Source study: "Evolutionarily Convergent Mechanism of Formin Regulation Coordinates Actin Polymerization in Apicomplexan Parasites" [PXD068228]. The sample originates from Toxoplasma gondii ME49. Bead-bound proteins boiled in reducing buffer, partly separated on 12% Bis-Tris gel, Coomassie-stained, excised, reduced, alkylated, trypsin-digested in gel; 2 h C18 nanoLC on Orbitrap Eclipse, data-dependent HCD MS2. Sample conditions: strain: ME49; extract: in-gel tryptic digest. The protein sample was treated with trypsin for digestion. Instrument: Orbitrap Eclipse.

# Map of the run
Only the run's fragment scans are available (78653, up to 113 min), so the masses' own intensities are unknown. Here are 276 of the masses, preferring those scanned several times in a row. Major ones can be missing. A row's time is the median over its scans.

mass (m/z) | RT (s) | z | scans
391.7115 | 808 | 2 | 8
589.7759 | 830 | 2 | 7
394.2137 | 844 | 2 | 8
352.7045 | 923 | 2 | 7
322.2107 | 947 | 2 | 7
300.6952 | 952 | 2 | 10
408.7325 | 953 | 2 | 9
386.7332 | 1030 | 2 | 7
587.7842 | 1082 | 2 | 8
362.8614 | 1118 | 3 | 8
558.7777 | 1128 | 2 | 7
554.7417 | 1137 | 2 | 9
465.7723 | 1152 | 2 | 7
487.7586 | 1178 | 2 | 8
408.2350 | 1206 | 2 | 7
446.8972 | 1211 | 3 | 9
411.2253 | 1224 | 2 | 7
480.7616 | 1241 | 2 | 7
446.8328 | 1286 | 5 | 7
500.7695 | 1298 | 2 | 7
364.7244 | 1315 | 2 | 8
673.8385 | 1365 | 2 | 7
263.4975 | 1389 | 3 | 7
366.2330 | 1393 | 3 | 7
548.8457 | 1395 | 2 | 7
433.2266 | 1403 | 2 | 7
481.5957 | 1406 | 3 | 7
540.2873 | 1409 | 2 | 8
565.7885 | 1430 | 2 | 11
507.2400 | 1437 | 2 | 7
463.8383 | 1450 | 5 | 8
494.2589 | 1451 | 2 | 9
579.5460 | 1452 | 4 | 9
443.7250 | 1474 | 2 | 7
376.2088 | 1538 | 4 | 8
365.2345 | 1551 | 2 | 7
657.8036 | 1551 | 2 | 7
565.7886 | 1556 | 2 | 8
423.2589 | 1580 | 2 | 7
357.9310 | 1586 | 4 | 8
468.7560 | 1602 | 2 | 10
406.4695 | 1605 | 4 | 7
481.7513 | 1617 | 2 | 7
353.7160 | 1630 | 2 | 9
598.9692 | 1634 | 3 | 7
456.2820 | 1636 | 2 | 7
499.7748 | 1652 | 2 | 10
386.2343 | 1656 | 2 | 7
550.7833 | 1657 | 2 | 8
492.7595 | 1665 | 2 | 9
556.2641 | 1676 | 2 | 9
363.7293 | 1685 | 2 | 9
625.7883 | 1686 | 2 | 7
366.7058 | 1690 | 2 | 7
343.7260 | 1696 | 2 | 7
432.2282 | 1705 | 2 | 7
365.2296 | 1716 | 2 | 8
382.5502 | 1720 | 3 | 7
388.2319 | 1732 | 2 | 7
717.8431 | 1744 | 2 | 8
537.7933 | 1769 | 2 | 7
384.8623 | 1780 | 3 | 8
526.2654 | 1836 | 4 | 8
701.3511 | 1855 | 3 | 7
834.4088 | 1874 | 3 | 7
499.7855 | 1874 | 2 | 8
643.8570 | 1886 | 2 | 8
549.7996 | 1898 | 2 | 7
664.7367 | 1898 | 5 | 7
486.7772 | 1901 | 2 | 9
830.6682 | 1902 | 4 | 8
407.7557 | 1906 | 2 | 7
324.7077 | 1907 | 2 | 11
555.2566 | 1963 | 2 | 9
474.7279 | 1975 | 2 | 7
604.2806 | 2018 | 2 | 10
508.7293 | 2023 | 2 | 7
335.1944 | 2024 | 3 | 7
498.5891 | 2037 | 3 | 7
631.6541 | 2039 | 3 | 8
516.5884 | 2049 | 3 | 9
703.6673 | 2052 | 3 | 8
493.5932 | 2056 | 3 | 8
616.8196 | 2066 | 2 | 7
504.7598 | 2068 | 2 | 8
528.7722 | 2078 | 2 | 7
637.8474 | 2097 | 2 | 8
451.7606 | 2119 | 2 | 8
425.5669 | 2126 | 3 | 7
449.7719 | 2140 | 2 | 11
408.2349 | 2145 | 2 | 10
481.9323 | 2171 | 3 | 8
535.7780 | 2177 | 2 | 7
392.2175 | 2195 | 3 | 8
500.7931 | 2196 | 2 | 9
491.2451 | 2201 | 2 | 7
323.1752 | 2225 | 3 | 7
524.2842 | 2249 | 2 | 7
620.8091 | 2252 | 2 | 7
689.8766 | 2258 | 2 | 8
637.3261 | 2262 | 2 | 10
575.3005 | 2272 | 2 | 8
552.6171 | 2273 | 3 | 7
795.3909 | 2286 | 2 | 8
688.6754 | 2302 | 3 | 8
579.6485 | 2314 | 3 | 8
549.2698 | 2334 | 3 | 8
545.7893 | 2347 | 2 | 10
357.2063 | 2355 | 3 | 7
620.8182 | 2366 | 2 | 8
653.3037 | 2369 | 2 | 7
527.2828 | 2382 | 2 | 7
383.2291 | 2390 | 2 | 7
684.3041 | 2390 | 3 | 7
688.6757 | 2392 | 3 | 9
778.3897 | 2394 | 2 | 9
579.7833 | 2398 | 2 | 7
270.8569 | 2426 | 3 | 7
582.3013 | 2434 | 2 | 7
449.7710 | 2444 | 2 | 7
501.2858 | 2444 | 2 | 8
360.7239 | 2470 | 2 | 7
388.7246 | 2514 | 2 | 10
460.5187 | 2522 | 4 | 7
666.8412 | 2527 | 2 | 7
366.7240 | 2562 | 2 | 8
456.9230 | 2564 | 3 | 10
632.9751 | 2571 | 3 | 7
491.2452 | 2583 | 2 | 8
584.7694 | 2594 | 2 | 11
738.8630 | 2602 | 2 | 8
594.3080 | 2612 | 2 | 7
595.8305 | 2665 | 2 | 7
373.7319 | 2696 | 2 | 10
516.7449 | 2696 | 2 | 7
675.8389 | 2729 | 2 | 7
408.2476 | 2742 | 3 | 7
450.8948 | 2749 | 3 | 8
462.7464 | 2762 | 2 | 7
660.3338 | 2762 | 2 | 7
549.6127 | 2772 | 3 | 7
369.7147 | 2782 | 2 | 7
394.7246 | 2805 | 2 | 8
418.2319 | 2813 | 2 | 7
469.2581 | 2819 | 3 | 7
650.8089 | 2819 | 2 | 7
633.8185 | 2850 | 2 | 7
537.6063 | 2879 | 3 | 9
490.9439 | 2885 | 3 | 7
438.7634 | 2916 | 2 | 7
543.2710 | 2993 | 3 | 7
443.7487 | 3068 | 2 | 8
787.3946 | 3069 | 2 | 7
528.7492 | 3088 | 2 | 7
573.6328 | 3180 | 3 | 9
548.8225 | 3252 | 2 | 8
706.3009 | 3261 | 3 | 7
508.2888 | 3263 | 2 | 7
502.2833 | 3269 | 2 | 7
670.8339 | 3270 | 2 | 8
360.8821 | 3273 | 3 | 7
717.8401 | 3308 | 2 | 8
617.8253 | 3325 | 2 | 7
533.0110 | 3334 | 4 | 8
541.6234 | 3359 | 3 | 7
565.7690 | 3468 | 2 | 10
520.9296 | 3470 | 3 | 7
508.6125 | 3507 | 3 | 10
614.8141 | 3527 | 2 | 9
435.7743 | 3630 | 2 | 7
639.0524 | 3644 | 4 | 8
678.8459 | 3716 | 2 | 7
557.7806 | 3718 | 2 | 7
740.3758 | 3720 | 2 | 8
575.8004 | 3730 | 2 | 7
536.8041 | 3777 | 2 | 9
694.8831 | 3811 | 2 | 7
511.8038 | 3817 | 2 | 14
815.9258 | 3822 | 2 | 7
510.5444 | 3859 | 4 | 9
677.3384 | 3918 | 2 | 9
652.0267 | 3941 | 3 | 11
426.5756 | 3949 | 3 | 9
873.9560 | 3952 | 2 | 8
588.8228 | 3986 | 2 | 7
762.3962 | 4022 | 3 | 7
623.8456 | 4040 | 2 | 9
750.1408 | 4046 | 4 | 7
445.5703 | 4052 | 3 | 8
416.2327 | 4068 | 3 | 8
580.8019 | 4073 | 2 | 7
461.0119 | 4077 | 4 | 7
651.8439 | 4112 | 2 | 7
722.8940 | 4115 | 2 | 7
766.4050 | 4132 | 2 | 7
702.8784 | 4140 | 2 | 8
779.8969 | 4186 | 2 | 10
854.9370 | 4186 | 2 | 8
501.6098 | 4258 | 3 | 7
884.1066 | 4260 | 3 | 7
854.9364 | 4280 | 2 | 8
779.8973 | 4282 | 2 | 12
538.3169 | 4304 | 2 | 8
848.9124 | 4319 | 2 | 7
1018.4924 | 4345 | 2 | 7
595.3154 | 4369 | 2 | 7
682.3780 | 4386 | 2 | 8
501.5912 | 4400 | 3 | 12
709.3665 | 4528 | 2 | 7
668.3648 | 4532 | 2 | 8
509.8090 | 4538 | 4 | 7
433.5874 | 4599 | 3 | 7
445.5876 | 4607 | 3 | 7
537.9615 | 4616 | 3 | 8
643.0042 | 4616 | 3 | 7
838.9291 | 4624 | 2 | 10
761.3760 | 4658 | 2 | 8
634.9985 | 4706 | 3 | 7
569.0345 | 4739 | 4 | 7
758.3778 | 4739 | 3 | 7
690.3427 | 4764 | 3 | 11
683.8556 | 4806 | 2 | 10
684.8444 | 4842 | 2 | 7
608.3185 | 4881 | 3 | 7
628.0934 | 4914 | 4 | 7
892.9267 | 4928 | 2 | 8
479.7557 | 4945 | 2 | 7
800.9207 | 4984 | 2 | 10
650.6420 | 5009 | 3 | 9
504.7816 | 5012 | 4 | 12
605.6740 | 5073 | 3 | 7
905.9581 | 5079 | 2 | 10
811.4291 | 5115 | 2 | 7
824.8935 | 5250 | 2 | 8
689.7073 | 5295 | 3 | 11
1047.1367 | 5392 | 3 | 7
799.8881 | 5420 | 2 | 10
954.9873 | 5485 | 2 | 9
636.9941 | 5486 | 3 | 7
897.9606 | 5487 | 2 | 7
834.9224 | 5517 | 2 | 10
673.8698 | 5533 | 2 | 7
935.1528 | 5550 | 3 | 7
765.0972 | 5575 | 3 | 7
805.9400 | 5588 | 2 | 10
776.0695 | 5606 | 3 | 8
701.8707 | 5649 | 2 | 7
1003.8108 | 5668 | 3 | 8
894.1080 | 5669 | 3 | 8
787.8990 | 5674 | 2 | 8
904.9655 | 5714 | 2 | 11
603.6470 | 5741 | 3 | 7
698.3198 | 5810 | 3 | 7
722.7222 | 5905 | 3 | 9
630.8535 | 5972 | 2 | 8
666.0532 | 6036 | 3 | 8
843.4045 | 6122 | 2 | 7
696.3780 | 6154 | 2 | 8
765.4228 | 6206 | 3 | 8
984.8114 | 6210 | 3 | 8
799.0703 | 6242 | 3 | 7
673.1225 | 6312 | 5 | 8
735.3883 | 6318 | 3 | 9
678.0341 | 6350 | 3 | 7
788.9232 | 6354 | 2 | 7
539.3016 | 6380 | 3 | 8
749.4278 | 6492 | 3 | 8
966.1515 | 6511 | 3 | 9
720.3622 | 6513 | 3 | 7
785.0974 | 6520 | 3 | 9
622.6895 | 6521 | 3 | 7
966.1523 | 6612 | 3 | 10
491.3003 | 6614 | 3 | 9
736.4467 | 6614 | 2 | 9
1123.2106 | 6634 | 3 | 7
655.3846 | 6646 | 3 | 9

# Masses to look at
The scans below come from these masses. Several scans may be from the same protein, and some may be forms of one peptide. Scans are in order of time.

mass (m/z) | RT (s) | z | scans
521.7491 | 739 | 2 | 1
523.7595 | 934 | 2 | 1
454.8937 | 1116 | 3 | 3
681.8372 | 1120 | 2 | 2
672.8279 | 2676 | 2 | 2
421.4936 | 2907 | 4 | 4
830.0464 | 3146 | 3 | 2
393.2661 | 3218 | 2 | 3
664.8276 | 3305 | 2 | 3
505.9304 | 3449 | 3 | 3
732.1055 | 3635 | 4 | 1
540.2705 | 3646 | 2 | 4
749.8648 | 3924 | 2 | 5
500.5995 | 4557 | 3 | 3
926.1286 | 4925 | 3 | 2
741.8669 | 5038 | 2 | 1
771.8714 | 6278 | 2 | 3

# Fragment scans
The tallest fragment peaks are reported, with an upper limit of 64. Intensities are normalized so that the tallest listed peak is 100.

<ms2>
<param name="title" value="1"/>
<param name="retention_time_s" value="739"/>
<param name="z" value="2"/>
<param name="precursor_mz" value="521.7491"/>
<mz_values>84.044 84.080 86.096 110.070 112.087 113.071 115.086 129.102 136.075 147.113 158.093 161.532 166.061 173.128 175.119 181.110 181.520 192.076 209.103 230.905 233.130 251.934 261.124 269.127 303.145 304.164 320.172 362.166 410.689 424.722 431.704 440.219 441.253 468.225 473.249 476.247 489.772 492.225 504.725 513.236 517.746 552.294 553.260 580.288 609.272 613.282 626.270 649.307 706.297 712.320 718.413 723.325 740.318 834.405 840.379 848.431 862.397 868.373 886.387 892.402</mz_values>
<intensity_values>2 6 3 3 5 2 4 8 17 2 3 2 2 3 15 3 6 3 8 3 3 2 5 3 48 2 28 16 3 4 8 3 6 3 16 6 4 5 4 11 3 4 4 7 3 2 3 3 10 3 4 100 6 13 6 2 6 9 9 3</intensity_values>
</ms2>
Interpretation: YRPYC[+57.0215]QR [99%]
Annotated peaks: 84.044 imm Q-NH3; 112.087 imm R-NH3; 136.075 imm Y; 158.093 y1-NH3; 175.119 y1; 233.130 int PY-CO; 261.124 int PY; 303.145 b2-NH3; 320.172 b2; 362.166 y5++; 431.704 y6-NH3++; 440.219 y6++; 513.236 precursor-NH3++; 552.294 a4; 580.288 b4; 626.270 y4; 706.297 y5-NH3; 712.320 a5; 723.325 y5; 740.318 b5; 840.379 a6; 862.397 y6-NH3; 868.373 b6

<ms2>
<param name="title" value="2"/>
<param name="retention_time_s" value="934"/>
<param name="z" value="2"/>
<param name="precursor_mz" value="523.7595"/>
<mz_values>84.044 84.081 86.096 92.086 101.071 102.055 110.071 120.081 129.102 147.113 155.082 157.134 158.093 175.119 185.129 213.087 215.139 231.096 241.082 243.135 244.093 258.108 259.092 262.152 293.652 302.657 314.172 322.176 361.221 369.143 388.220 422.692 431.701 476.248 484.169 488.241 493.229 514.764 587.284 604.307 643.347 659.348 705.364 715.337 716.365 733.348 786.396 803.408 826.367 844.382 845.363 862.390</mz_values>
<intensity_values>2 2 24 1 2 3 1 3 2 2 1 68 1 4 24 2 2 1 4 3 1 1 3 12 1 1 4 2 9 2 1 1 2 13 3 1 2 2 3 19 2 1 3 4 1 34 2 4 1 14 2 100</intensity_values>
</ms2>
Interpretation: AIEEQDVSR [99%]
Annotated peaks: 84.044 imm E-H2O; 86.096 imm L/I; 101.071 imm Q; 102.055 imm E; 157.134 a2; 158.093 y1-NH3; 175.119 y1; 185.129 b2; 215.139 int IE-CO; 231.096 int EE-CO; 241.082 int EE-H2O; 243.135 int IE; 244.093 int QD; 258.108 int EQ; 259.092 int EE; 262.152 y2; 293.652 y5-H2O++; 302.657 y5++; 314.172 b3; 361.221 y3; 422.692 y7-H2O++; 431.701 y7++; 476.248 y4; 488.241 y8++; 587.284 y5-NH3; 604.307 y5; 715.337 y6-H2O; 733.348 y6; 844.382 y7-H2O; 845.363 y7-NH3; 862.390 y7

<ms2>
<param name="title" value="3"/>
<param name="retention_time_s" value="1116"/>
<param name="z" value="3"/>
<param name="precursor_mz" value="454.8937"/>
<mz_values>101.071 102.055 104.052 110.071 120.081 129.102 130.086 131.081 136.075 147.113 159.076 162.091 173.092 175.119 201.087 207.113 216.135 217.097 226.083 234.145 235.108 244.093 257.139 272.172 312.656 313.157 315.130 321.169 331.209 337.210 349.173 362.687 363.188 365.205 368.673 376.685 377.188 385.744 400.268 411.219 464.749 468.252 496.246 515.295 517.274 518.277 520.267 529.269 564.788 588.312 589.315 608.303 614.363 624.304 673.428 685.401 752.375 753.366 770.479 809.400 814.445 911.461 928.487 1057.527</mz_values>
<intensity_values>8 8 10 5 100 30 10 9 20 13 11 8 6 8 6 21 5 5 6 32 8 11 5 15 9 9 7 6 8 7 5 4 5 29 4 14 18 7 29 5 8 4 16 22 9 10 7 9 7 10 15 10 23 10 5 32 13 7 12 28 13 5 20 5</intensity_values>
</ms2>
Interpretation: FSAENEAVDKPR [99%]
Annotated peaks: 102.055 imm E; 120.081 imm F; 131.081 int SA-CO; 159.076 int SA; 173.092 int AE-CO; 175.119 y1; 201.087 int AE; 207.113 a2; 217.097 b2-H2O; 226.083 int EN-H2O; 235.108 b2; 244.093 int EN; 272.172 y2; 315.130 int AEN; 400.268 y3; 464.749 y8++; 515.295 y4; 520.267 y9-H2O++; 529.269 y9++; 564.788 y10++; 608.303 y11++; 614.363 y5; 685.401 y6; 814.445 y7; 911.461 y8-NH3; 928.487 y8; 1057.527 y9
Likely also present: RAHMQQLFDSK [z=3] - 147.113 y1; 234.145 y2; 349.173 y3; 365.205 b3; 496.246 b4; 624.304 b5

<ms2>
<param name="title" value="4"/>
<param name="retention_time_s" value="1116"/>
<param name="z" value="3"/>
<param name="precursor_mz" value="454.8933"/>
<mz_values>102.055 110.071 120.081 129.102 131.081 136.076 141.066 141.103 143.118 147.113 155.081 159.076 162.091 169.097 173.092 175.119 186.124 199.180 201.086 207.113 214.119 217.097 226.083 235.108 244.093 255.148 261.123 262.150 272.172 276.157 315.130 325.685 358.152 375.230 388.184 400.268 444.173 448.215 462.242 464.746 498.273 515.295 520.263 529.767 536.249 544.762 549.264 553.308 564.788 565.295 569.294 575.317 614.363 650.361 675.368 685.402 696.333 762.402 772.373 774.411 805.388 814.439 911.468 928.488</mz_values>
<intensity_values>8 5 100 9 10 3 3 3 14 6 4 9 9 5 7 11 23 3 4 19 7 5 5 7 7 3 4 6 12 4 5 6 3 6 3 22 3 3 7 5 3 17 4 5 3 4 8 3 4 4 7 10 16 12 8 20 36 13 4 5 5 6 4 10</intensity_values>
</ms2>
Same precursor as scan 3 and at about the same time. Shared peaks include scan 3's y3, y4, y5, y6, y7, y8, y8++ and y10++.
Interpretation: FSAENEAVDKPR [99%]
Annotated peaks: 102.055 imm E; 120.081 imm F; 131.081 int SA-CO; 141.066 int SA-H2O; 159.076 int SA; 173.092 int AE-CO; 175.119 y1; 201.086 int AE; 207.113 a2; 217.097 b2-H2O; 226.083 int EN-H2O; 235.108 b2; 244.093 int EN; 255.148 y2-NH3; 272.172 y2; 315.130 int AEN; 400.268 y3; 444.173 int AENE; 464.746 y8++; 498.273 y4-NH3; 515.295 y4; 520.263 y9-H2O++; 564.788 y10++; 565.295 y10++ 13C; 614.363 y5; 685.402 y6; 814.439 y7; 911.468 y8-NH3; 928.488 y8

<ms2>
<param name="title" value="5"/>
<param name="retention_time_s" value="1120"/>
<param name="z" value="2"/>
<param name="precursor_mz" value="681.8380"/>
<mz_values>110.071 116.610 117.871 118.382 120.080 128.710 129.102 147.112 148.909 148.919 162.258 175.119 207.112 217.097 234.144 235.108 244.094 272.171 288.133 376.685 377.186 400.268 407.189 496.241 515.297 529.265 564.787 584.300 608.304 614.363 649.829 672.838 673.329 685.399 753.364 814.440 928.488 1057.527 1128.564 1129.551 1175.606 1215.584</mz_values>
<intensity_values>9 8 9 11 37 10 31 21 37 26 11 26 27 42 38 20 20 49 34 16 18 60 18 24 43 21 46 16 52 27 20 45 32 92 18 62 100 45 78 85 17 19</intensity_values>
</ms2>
The same neutral mass as scan 3, in a different charge state and at about the same time. Recurring here: scan 3's y5, y6, y7, y8, y9, y9++, y10++ and y11++.
Interpretation: FSAENEAVDKPR [99%]
Annotated peaks: 120.080 imm F; 175.119 y1; 207.112 a2; 217.097 b2-H2O; 235.108 b2; 244.094 int EN; 272.171 y2; 288.133 b3-H2O; 400.268 y3; 515.297 y4; 529.265 y9++; 564.787 y10++; 608.304 y11++; 614.363 y5; 672.838 precursor-H2O++; 673.329 precursor-NH3++; 685.399 y6; 814.440 y7; 928.488 y8; 1057.527 y9; 1128.564 y10; 1215.584 y11

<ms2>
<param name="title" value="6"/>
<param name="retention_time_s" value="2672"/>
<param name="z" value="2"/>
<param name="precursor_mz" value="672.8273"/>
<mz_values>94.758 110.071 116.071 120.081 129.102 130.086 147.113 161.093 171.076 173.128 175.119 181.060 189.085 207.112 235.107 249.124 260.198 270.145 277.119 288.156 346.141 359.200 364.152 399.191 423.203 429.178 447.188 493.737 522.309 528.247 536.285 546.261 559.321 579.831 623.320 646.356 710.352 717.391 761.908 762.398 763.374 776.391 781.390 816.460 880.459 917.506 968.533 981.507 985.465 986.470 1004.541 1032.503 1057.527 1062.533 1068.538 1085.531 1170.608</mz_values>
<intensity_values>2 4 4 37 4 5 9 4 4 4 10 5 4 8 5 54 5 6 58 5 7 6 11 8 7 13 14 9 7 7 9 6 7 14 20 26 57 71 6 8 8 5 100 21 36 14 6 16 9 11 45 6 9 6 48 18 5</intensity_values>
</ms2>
Interpretation: FESTVASSITM[+15.9949]R [99%]
Annotated peaks: 120.081 imm F; 175.119 y1; 249.124 a2; 270.145 int STV-H2O; 277.119 b2; 288.156 int STV; 346.141 b3-H2O; 364.152 b3; 423.203 y3; 447.188 b4-H2O; 536.285 y4; 546.261 b5-H2O; 559.321 y5-CH4SO; 623.320 y5; 646.356 y6-CH4SO; 710.352 y6; 717.391 y7-CH4SO; 763.374 y7-H2O; 781.390 y7; 816.460 y8-CH4SO; 880.459 y8; 917.506 y9-CH4SO; 981.507 y9; 1004.541 y10-CH4SO; 1068.538 y10

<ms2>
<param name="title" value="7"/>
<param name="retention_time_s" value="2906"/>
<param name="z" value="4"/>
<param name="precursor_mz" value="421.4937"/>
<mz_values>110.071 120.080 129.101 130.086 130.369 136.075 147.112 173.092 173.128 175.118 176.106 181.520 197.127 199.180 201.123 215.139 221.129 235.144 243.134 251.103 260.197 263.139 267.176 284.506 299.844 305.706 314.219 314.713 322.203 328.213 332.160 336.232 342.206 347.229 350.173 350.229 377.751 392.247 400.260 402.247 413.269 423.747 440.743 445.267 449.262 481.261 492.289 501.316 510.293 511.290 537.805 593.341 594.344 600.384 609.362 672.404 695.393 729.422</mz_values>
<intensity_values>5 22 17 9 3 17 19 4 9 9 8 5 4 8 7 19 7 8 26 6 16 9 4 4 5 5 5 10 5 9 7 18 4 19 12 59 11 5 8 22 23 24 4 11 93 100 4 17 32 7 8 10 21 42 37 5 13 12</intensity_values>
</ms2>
Interpretation: no reliable match

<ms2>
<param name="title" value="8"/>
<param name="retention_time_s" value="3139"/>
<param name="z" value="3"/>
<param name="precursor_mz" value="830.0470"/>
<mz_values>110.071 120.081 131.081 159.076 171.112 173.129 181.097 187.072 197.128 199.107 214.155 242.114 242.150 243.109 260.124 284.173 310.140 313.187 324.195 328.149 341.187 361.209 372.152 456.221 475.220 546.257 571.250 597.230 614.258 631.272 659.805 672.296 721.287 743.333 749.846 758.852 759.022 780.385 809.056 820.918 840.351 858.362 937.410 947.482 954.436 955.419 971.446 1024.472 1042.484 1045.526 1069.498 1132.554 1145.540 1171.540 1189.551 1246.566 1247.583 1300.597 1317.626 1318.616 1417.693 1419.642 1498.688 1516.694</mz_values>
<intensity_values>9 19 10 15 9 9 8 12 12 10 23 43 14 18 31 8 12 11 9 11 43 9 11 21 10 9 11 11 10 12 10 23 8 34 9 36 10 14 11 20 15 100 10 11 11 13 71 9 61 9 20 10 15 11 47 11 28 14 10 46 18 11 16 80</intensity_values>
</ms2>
Interpretation: SATVNQGEGQPTEFAIDATDDGHK [99%]
Annotated peaks: 110.071 imm H; 120.081 imm F; 131.081 a2; 159.076 b2; 171.112 int PT-CO; 181.097 int PT-H2O; 187.072 int GE; 199.107 int PT; 242.114 b3-H2O; 243.109 int NQ; 260.124 b3; 284.173 y2; 310.140 int PTE-H2O; 328.149 int PTE; 372.152 int QGEG; 456.221 y4; 475.220 int PTEF; 546.257 int PTEFA; 571.250 y5; 659.805 y12++; 672.296 y6; 743.333 y7; 749.846 y14-H2O++; 758.852 y14++; 840.351 y8-H2O; 858.362 y8; 954.436 b10-H2O; 955.419 b10-NH3; 971.446 y9; 1024.472 y10-H2O; 1042.484 y10; 1069.498 b11; 1171.540 y11-H2O; 1189.551 y11; 1419.642 y13; 1498.688 y14-H2O; 1516.694 y14

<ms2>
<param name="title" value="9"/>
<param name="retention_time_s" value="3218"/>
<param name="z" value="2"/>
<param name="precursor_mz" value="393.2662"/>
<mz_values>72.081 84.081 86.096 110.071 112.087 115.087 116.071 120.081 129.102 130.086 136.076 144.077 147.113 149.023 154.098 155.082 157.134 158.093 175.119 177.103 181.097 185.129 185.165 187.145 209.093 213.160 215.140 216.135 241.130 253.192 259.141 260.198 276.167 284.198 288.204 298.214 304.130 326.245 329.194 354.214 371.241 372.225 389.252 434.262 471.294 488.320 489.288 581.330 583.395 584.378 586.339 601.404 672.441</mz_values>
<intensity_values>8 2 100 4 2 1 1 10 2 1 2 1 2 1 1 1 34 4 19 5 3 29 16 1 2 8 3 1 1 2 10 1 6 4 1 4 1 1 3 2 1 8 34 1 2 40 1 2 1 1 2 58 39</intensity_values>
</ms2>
Interpretation: LALVLTR [99%]
Annotated peaks: 72.081 imm V; 86.096 imm L/I; 112.087 imm R-NH3; 157.134 a2; 158.093 y1-NH3; 175.119 y1; 185.129 b2; 185.165 int LV-CO; 187.145 int LT-CO; 213.160 int LV; 215.140 int LT; 259.141 y2-NH3; 276.167 y2; 284.198 int ALV; 298.214 b3; 326.245 int LVL; 371.241 y3-H2O; 372.225 y3-NH3; 389.252 y3; 471.294 y4-NH3; 488.320 y4; 583.395 y5-H2O; 584.378 y5-NH3; 601.404 y5; 672.441 y6

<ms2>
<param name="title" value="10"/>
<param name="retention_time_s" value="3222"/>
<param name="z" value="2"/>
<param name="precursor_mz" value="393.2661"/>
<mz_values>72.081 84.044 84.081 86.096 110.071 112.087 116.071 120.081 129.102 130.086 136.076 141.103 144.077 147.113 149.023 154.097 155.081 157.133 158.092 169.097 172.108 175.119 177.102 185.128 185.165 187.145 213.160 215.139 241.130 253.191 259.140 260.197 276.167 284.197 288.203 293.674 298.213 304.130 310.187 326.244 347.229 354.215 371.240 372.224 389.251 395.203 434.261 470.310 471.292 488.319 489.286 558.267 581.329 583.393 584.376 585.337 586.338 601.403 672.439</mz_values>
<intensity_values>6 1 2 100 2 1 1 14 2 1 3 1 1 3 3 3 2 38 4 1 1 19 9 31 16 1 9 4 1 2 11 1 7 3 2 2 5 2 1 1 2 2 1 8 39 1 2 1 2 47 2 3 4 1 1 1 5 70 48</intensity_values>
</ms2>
The same precursor as scan 9 and at about the same time. The peaks in common include scan 9's b2, b3, y1, y2, y3, y4, y5 and y6.
Interpretation: LALVLTR [99%]
Annotated peaks: 72.081 imm V; 86.096 imm L/I; 112.087 imm R-NH3; 157.133 a2; 158.092 y1-NH3; 175.119 y1; 185.128 b2; 185.165 int LV-CO; 187.145 int LT-CO; 213.160 int LV; 215.139 int LT; 259.140 y2-NH3; 276.167 y2; 284.197 int ALV; 298.213 b3; 326.244 int LVL; 371.240 y3-H2O; 372.224 y3-NH3; 389.251 y3; 470.310 y4-H2O; 471.292 y4-NH3; 488.319 y4; 583.393 y5-H2O; 584.376 y5-NH3; 601.403 y5; 672.439 y6

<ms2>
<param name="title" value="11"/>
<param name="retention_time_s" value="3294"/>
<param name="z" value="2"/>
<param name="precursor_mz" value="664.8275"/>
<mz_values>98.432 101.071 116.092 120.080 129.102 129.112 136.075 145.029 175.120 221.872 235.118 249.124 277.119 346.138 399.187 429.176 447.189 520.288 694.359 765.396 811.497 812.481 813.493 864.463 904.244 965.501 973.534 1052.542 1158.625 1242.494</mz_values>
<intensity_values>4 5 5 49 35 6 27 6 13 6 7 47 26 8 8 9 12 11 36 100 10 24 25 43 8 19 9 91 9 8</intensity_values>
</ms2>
Against scan 6, the neutral mass is about 16.00 Da lighter. Shared peaks include scan 6's b2 and y1. Moved by the same mass: scan 6's y4 to 520.288, y6 to 694.359, y7 to 765.396, y8 to 864.463, y10 to 1052.542.
Interpretation: FESTVASSITMR [99%]
Annotated peaks: 120.080 imm F; 175.120 y1; 249.124 a2; 277.119 b2; 346.138 b3-H2O; 447.189 b4-H2O; 520.288 y4; 694.359 y6; 765.396 y7; 864.463 y8; 1052.542 y10

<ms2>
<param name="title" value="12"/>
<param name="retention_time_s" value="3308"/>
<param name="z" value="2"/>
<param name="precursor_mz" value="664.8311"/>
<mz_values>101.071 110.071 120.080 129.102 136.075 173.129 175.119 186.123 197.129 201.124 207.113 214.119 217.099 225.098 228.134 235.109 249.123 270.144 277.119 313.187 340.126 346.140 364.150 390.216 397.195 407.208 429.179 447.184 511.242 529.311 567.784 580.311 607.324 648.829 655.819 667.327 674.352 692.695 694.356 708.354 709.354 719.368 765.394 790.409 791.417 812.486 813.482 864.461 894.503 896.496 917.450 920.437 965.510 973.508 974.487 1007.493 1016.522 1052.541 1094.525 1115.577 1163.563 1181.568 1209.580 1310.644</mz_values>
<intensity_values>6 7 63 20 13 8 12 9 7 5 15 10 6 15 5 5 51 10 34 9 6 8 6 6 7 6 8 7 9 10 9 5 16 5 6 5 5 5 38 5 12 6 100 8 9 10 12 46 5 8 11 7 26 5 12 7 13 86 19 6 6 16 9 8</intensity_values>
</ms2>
The same precursor as scan 11 and at about the same time. The peaks in common include that scan's b2, y1, y6, y7, y8 and y10.
Interpretation: FESTVASSITMR [99%]
Annotated peaks: 120.080 imm F; 173.129 int TV-CO; 175.119 y1; 201.124 int TV; 249.123 a2; 277.119 b2; 346.140 b3-H2O; 364.150 b3; 407.208 y3; 447.184 b4-H2O; 607.324 y5; 655.819 precursor-H2O++; 694.356 y6; 765.394 y7; 864.461 y8; 965.510 y9; 1052.541 y10; 1163.563 y11-H2O

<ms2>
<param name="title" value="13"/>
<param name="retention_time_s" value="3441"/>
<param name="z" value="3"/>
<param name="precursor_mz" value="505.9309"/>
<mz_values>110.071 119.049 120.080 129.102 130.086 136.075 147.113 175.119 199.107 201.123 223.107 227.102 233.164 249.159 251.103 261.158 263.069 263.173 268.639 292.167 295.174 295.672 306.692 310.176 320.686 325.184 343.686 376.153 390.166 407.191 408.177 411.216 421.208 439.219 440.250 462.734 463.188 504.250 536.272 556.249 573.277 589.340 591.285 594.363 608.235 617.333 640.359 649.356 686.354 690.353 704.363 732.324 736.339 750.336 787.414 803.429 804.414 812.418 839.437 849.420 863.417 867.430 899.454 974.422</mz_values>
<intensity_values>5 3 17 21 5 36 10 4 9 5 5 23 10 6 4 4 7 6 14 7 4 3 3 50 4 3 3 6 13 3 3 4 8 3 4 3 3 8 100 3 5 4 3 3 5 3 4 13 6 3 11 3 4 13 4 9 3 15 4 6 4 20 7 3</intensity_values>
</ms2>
Interpretation: LKDM[+15.9949]LSYLPEYK [99%]
Annotated peaks: 129.102 y1-H2O; 130.086 y1-NH3; 136.075 imm Y; 147.113 y1; 199.107 int PE-CO; 201.123 int LS; 223.107 int SY-CO; 227.102 int PE; 251.103 int SY; 263.069 int DM[+15.9949]; 268.639 y4++; 292.167 y2-H2O; 310.176 y2; 325.184 y5++; 376.153 int DM[+15.9949]L; 390.166 int PEY; 421.208 y3-H2O; 439.219 y3; 440.250 b4-CH4SO; 463.188 int DM[+15.9949]LS; 504.250 b4; 536.272 y4; 589.340 a5; 617.333 b5; 649.356 y5; 686.354 b6-H2O; 704.363 b6; 803.429 b7-CH4SO; 812.418 y6; 839.437 a7; 849.420 b7-H2O; 867.430 b7; 899.454 y7

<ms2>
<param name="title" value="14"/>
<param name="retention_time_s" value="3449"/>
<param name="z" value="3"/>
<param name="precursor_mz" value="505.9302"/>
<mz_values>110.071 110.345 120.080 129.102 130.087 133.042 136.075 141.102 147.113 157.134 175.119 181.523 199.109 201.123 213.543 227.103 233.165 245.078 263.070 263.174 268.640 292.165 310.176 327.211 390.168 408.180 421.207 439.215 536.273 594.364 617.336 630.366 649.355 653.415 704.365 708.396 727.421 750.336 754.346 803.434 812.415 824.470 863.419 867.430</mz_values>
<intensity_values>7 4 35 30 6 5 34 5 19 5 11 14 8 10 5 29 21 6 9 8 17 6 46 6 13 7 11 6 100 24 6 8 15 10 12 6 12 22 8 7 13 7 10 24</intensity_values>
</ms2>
The same precursor as scan 13 and at about the same time. The peaks in common include scan 13's b7, y1, y2, y3, y4, y4++, y5 and y6.
Interpretation: LKDM[+15.9949]LSYLPEYK [99%]
Annotated peaks: 129.102 y1-H2O; 130.087 y1-NH3; 136.075 imm Y; 147.113 y1; 199.109 int PE-CO; 201.123 int LS; 227.103 int PE; 263.070 int DM[+15.9949]; 268.640 y4++; 292.165 y2-H2O; 310.176 y2; 390.168 int PEY; 421.207 y3-H2O; 439.215 y3; 536.273 y4; 617.336 b5; 649.355 y5; 704.365 b6; 803.434 b7-CH4SO; 812.415 y6; 867.430 b7

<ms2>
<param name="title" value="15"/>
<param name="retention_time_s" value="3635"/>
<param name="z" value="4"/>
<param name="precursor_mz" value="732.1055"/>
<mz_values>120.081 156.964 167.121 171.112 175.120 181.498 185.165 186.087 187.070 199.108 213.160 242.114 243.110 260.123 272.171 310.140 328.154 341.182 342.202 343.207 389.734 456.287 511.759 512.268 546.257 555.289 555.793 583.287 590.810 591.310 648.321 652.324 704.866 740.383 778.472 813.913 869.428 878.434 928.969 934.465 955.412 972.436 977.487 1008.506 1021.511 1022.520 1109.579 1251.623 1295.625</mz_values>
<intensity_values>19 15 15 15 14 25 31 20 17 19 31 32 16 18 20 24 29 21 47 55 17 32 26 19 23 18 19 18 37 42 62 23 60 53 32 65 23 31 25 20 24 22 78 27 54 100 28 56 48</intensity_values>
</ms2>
Against scan 8, this peptide measures about 437.27 Da heavier. The peaks in common include scan 8's b3. Shifted by that mass, divided by the ion's charge: scan 8's y5 to 1008.506 (y9 here), y6 to 1109.579 (y10 here), y8 to 1295.625 (y12 here), y12++ to 878.434 (y16++ here), y14++ to 977.487 (y18++ here).
Interpretation: SATVNQGEGQPTEFAIDATDDGHKLAPR [99%]
Annotated peaks: 120.081 imm F; 171.112 int PT-CO; 175.120 y1; 186.087 int QG; 187.070 int GE; 199.108 int PT; 242.114 b3-H2O; 243.110 int NQ; 260.123 b3; 272.171 y2; 341.182 b4-H2O; 343.207 y3; 389.734 y7++; 456.287 y4; 546.257 int PTEFA; 555.289 y10++; 555.793 y10++ 13C; 583.287 b6-H2O; 590.810 y11++; 591.310 y11++ 13C; 648.321 y12++; 704.866 y13++; 740.383 y14++; 778.472 y7; 813.913 y15++; 869.428 y16-H2O++; 878.434 y16++; 928.969 y17++; 955.412 b10-NH3; 972.436 b10; 977.487 y18++; 1008.506 y9; 1109.579 y10; 1295.625 y12

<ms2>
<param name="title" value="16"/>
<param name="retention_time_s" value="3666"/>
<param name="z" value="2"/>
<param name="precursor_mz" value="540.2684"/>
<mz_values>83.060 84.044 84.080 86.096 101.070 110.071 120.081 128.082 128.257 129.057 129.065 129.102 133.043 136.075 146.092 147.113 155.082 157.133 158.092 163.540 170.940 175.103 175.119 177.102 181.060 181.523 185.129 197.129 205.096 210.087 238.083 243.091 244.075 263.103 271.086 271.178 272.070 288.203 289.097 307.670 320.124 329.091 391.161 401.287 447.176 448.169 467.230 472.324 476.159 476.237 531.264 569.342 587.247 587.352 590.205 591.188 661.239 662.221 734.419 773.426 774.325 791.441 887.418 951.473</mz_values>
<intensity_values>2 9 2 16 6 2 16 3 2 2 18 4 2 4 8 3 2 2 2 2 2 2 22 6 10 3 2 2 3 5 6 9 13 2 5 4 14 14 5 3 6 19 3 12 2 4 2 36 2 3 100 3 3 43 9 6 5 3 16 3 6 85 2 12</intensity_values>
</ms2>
Interpretation: QC[+57.0215]GFDAILR [99%]
Annotated peaks: 84.044 imm Q-NH3; 86.096 imm L/I; 101.070 a1; 120.081 imm F; 133.043 imm C(cam); 157.133 int AI-CO; 158.092 y1-NH3; 175.119 y1; 177.102 int GF-CO; 185.129 int AI; 205.096 int GF; 263.103 int FD; 271.086 b2-H2O; 271.178 y2-NH3; 272.070 b2-NH3; 288.203 y2; 289.097 b2; 320.124 int GFD; 329.091 b3-NH3; 391.161 int GFDA; 401.287 y3; 467.230 y8-H2O++; 472.324 y4; 476.159 b4-NH3; 476.237 y8++; 531.264 precursor-H2O++; 569.342 y5-H2O; 587.352 y5; 590.205 b5-H2O; 591.188 b5-NH3; 661.239 b6-H2O; 662.221 b6-NH3; 734.419 y6; 773.426 y7-H2O; 774.325 b7-H2O; 791.441 y7; 951.473 y8

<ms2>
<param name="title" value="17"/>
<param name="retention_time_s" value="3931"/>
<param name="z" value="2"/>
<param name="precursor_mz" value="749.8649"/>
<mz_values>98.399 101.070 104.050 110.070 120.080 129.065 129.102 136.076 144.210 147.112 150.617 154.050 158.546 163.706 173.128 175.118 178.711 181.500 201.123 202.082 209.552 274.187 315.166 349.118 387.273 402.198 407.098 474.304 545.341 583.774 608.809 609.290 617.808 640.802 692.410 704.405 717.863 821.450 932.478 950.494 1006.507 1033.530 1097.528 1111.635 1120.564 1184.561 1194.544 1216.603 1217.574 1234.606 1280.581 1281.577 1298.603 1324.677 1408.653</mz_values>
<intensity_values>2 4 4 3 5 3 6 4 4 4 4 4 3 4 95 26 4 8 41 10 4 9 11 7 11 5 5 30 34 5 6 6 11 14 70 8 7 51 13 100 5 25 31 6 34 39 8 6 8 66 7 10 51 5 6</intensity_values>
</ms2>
Interpretation: TVNSM[+15.9949]EEFASLVR [99%]
Annotated peaks: 120.080 imm F; 173.128 a2; 175.118 y1; 201.123 b2; 202.082 int NS; 274.187 y2; 315.166 b3; 349.118 int NSM[+15.9949]; 387.273 y3; 402.198 b4; 474.304 y4; 545.341 y5; 583.774 y10-H2O++; 640.802 y11-H2O++; 692.410 y6; 717.863 precursor-CH4SO++; 821.450 y7; 932.478 y8-H2O; 950.494 y8; 1033.530 y9-CH4SO; 1097.528 y9; 1120.564 y10-CH4SO; 1184.561 y10; 1234.606 y11-CH4SO; 1281.577 y11-NH3; 1298.603 y11

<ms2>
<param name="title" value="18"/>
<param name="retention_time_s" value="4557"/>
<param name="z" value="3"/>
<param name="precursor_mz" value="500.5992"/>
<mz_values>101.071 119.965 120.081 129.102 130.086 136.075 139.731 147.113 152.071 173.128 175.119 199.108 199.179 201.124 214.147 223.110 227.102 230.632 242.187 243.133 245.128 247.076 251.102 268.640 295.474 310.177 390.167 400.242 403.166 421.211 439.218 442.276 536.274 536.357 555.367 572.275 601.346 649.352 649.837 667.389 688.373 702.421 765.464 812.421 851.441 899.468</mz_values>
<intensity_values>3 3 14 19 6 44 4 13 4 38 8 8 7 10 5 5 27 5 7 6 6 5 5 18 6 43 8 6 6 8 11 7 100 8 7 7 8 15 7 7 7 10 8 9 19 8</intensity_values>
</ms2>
Relative to scan 14, this peptide measures about 15.99 Da lighter. The peaks in common include scan 14's y1, y2, y3, y4, y4++, y5 and y6. Moved by the same mass: that scan's b5 to 601.346, b6 to 688.373, b7 to 851.441.
Interpretation: LKDMLSYLPEYK [99%]
Annotated peaks: 129.102 y1-H2O; 130.086 y1-NH3; 136.075 imm Y; 147.113 y1; 173.128 int LS-CO; 199.108 int PE-CO; 201.124 int LS; 223.110 int SY-CO; 227.102 int PE; 242.187 b2; 247.076 int DM; 251.102 int SY; 268.640 y4++; 310.177 y2; 390.167 int PEY; 421.211 y3-H2O; 439.218 y3; 536.274 y4; 601.346 b5; 649.352 y5; 688.373 b6; 812.421 y6; 851.441 b7; 899.468 y7

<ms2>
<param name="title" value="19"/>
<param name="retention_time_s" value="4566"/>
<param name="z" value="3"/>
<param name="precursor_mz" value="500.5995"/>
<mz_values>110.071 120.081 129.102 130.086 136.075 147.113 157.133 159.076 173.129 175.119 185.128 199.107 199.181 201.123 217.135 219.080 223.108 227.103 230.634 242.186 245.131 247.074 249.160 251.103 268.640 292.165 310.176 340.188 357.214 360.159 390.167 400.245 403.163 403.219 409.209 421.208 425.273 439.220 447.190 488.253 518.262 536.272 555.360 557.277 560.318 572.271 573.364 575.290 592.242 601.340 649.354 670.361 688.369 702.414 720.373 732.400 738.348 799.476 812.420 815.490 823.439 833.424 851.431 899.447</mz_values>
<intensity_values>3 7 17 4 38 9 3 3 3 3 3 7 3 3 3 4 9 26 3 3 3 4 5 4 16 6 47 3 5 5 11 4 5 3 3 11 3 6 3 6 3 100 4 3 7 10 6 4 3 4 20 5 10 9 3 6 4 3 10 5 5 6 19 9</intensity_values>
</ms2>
The same precursor as scan 18 and at about the same time. Recurring here: scan 18's b7, y1, y2, y3, y4, y4++, y5 and y6.
Interpretation: LKDMLSYLPEYK [99%]
Annotated peaks: 129.102 y1-H2O; 130.086 y1-NH3; 136.075 imm Y; 147.113 y1; 173.129 int LS-CO; 199.107 int PE-CO; 201.123 int LS; 217.135 int ML-CO; 219.080 int DM-CO; 223.108 int SY-CO; 227.103 int PE; 242.186 b2; 245.131 int ML; 247.074 int DM; 251.103 int SY; 268.640 y4++; 292.165 b5-H2O++; 310.176 y2; 340.188 b3-NH3; 357.214 b3; 360.159 int DML; 390.167 int PEY; 421.208 y3-H2O; 439.220 y3; 447.190 int DMLS; 488.253 b4; 518.262 y4-H2O; 536.272 y4; 601.340 b5; 649.354 y5; 670.361 b6-H2O; 688.369 b6; 812.420 y6; 823.439 a7; 833.424 b7-H2O; 851.431 b7; 899.447 y7

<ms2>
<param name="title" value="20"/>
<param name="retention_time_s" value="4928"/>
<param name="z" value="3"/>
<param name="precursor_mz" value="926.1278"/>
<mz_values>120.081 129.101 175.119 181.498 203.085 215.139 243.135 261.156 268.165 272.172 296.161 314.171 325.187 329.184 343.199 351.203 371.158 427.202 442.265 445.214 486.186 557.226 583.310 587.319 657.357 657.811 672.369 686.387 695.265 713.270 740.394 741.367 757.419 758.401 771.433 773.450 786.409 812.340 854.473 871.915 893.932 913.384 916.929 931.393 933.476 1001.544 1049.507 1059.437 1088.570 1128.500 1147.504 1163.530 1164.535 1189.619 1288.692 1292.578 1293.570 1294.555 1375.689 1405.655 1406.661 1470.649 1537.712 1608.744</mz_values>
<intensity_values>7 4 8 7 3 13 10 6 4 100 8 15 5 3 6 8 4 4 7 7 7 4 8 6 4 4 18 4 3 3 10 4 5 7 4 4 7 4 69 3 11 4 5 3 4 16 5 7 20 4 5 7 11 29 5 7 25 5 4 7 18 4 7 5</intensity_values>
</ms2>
Interpretation: ALSAVNTTPSGEDASSVTSFPAVTVDPR [99%]
Annotated peaks: 120.081 imm F; 175.119 y1; 268.165 int PAV; 272.172 y2; 325.187 b4-H2O; 343.199 b4; 371.158 int PSGE; 442.265 b5; 486.186 int PSGED; 583.310 int PAVTVD; 587.319 y5; 657.357 b7; 686.387 y6; 740.394 b8-H2O; 757.419 y7; 758.401 b8; 854.473 y8; 1001.544 y9; 1088.570 y10; 1189.619 y11; 1288.692 y12
Likely also present: EIAMLEDDFNPNSINK [z=2] - 243.135 b2; 261.156 y2; 314.171 b3; 445.214 b4; 672.369 y6; 786.409 y7; 933.476 y8; 1163.530 y10; 1292.578 y11; 1405.655 y12

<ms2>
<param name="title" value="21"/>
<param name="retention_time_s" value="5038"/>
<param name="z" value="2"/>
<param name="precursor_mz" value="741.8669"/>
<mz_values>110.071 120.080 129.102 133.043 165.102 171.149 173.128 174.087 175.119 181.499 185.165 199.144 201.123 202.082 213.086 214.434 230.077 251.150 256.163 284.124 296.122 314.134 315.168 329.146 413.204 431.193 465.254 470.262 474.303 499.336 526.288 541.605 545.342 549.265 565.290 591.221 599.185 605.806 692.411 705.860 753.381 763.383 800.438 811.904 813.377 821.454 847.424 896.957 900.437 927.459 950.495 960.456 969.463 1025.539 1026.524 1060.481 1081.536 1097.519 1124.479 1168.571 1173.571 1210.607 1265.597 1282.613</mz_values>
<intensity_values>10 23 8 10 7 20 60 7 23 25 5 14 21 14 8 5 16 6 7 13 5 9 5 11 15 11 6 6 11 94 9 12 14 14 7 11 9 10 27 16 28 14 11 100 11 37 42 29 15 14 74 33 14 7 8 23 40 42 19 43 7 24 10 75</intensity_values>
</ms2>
Against scan 17, the neutral mass is about 16.00 Da lighter. The peaks in common include scan 17's b2, b3, y1, y4, y5, y6, y7 and y8. Moved by the same mass: that scan's y9 to 1081.536, y10 to 1168.571, y11 to 1282.613.
Interpretation: TVNSMEEFASLVR [99%]
Annotated peaks: 120.080 imm F; 173.128 a2; 175.119 y1; 201.123 b2; 315.168 b3; 474.303 y4; 545.342 y5; 692.411 y6; 821.454 y7; 950.495 y8; 1081.536 y9; 1168.571 y10; 1282.613 y11

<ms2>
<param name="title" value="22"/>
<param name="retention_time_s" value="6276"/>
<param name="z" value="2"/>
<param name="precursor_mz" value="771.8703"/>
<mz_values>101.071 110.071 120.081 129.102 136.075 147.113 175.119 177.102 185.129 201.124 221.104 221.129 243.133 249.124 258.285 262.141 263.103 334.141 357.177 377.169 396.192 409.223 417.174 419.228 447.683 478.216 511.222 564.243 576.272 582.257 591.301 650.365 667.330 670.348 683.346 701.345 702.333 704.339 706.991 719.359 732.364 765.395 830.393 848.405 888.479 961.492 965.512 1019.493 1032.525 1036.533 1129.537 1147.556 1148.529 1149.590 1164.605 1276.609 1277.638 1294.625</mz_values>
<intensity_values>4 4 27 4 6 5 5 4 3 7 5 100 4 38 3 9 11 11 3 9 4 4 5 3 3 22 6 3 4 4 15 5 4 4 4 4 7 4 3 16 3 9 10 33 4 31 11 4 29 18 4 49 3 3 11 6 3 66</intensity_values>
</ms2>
Interpretation: TFFDALEQLTDDK [99%]
Annotated peaks: 101.071 imm Q; 120.081 imm F; 129.102 y1-H2O; 147.113 y1; 185.129 int AL; 221.129 a2; 243.133 int LE; 249.124 b2; 262.141 y2; 263.103 int FD; 334.141 int FDA; 377.169 y3; 396.192 b3; 478.216 y4; 511.222 b4; 564.243 b5-H2O; 582.257 b5; 591.301 y5; 701.345 y6-H2O; 702.333 y6-NH3; 719.359 y6; 830.393 y7-H2O; 848.405 y7; 961.492 y8; 1032.525 y9; 1129.537 y10-H2O; 1147.556 y10; 1276.609 y11-H2O; 1294.625 y11

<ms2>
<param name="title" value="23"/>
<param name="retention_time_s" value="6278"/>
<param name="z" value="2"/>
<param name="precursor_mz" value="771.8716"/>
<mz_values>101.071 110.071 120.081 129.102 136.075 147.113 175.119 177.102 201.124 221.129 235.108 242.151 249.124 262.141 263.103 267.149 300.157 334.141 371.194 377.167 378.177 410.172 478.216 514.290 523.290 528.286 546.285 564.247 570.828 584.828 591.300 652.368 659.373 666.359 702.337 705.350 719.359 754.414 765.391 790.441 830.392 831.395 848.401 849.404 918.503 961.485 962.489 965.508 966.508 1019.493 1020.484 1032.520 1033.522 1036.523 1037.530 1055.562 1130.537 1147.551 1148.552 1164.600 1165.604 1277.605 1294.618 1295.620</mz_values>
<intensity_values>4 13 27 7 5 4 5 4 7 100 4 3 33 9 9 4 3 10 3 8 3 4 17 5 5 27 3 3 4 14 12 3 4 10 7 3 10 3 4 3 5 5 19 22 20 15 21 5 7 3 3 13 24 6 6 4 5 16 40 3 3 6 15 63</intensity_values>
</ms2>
Same precursor as scan 22 and at about the same time. Shared peaks include that scan's y4, y5, y6, y7, y8, y9, y10 and y11.
Interpretation: TFFDALEQLTDDK [99%]
Annotated peaks: 101.071 imm Q; 120.081 imm F; 129.102 y1-H2O; 147.113 y1; 221.129 a2; 235.108 int FD-CO; 242.151 int QL; 249.124 b2; 262.141 y2; 263.103 int FD; 300.157 int DAL; 334.141 int FDA; 371.194 int LEQ; 377.167 y3; 410.172 int FFD; 478.216 y4; 564.247 b5-H2O; 591.300 y5; 702.337 y6-NH3; 719.359 y6; 830.392 y7-H2O; 831.395 y7-H2O 13C; 848.401 y7; 961.485 y8; 1032.520 y9; 1147.551 y10; 1294.618 y11

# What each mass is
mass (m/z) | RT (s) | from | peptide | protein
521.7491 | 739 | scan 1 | YRPYC[+57.0215]QR | Transmembrane protein (S8F2E2)
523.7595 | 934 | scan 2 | AIEEQDVSR | a variant or close relative of Transmembrane protein (S8F2E2)
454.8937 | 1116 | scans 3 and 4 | FSAENEAVDKPR | Transmembrane protein (S8F2E2)
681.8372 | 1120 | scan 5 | FSAENEAVDKPR | Transmembrane protein (S8F2E2)
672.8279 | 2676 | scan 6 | FESTVASSITM[+15.9949]R | Transmembrane protein (S8F2E2)
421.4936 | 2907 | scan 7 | unassigned | -
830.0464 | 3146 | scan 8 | SATVNQGEGQPTEFAIDATDDGHK | Transmembrane protein (S8F2E2)
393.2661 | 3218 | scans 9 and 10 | LALVLTR | Transmembrane protein (S8F2E2)
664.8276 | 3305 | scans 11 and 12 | FESTVASSITMR | Transmembrane protein (S8F2E2)
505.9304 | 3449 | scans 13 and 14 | LKDM[+15.9949]LSYLPEYK | Transmembrane protein (S8F2E2)
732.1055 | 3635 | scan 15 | SATVNQGEGQPTEFAIDATDDGHKLAPR | Transmembrane protein (S8F2E2)
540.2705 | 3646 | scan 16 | QC[+57.0215]GFDAILR | Transmembrane protein (S8F2E2)
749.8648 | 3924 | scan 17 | TVNSM[+15.9949]EEFASLVR | Transmembrane protein (S8F2E2)
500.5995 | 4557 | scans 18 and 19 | LKDMLSYLPEYK | Transmembrane protein (S8F2E2)
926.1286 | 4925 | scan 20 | ALSAVNTTPSGEDASSVTSFPAVTVDPR | Transmembrane protein (S8F2E2)
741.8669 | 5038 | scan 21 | TVNSMEEFASLVR | Transmembrane protein (S8F2E2)
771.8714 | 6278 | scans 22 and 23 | TFFDALEQLTDDK | Transmembrane protein (S8F2E2)

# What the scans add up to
- Scans 1, 2, 3, 4, 5, 6, 8, 9, 10, 11, 12, 13, 14, 15, 16, 17, 18, 19, 20, 21, 22 and 23: 12 peptides of Transmembrane protein (TGME49_233220, S8F2E2) or of its close relatives.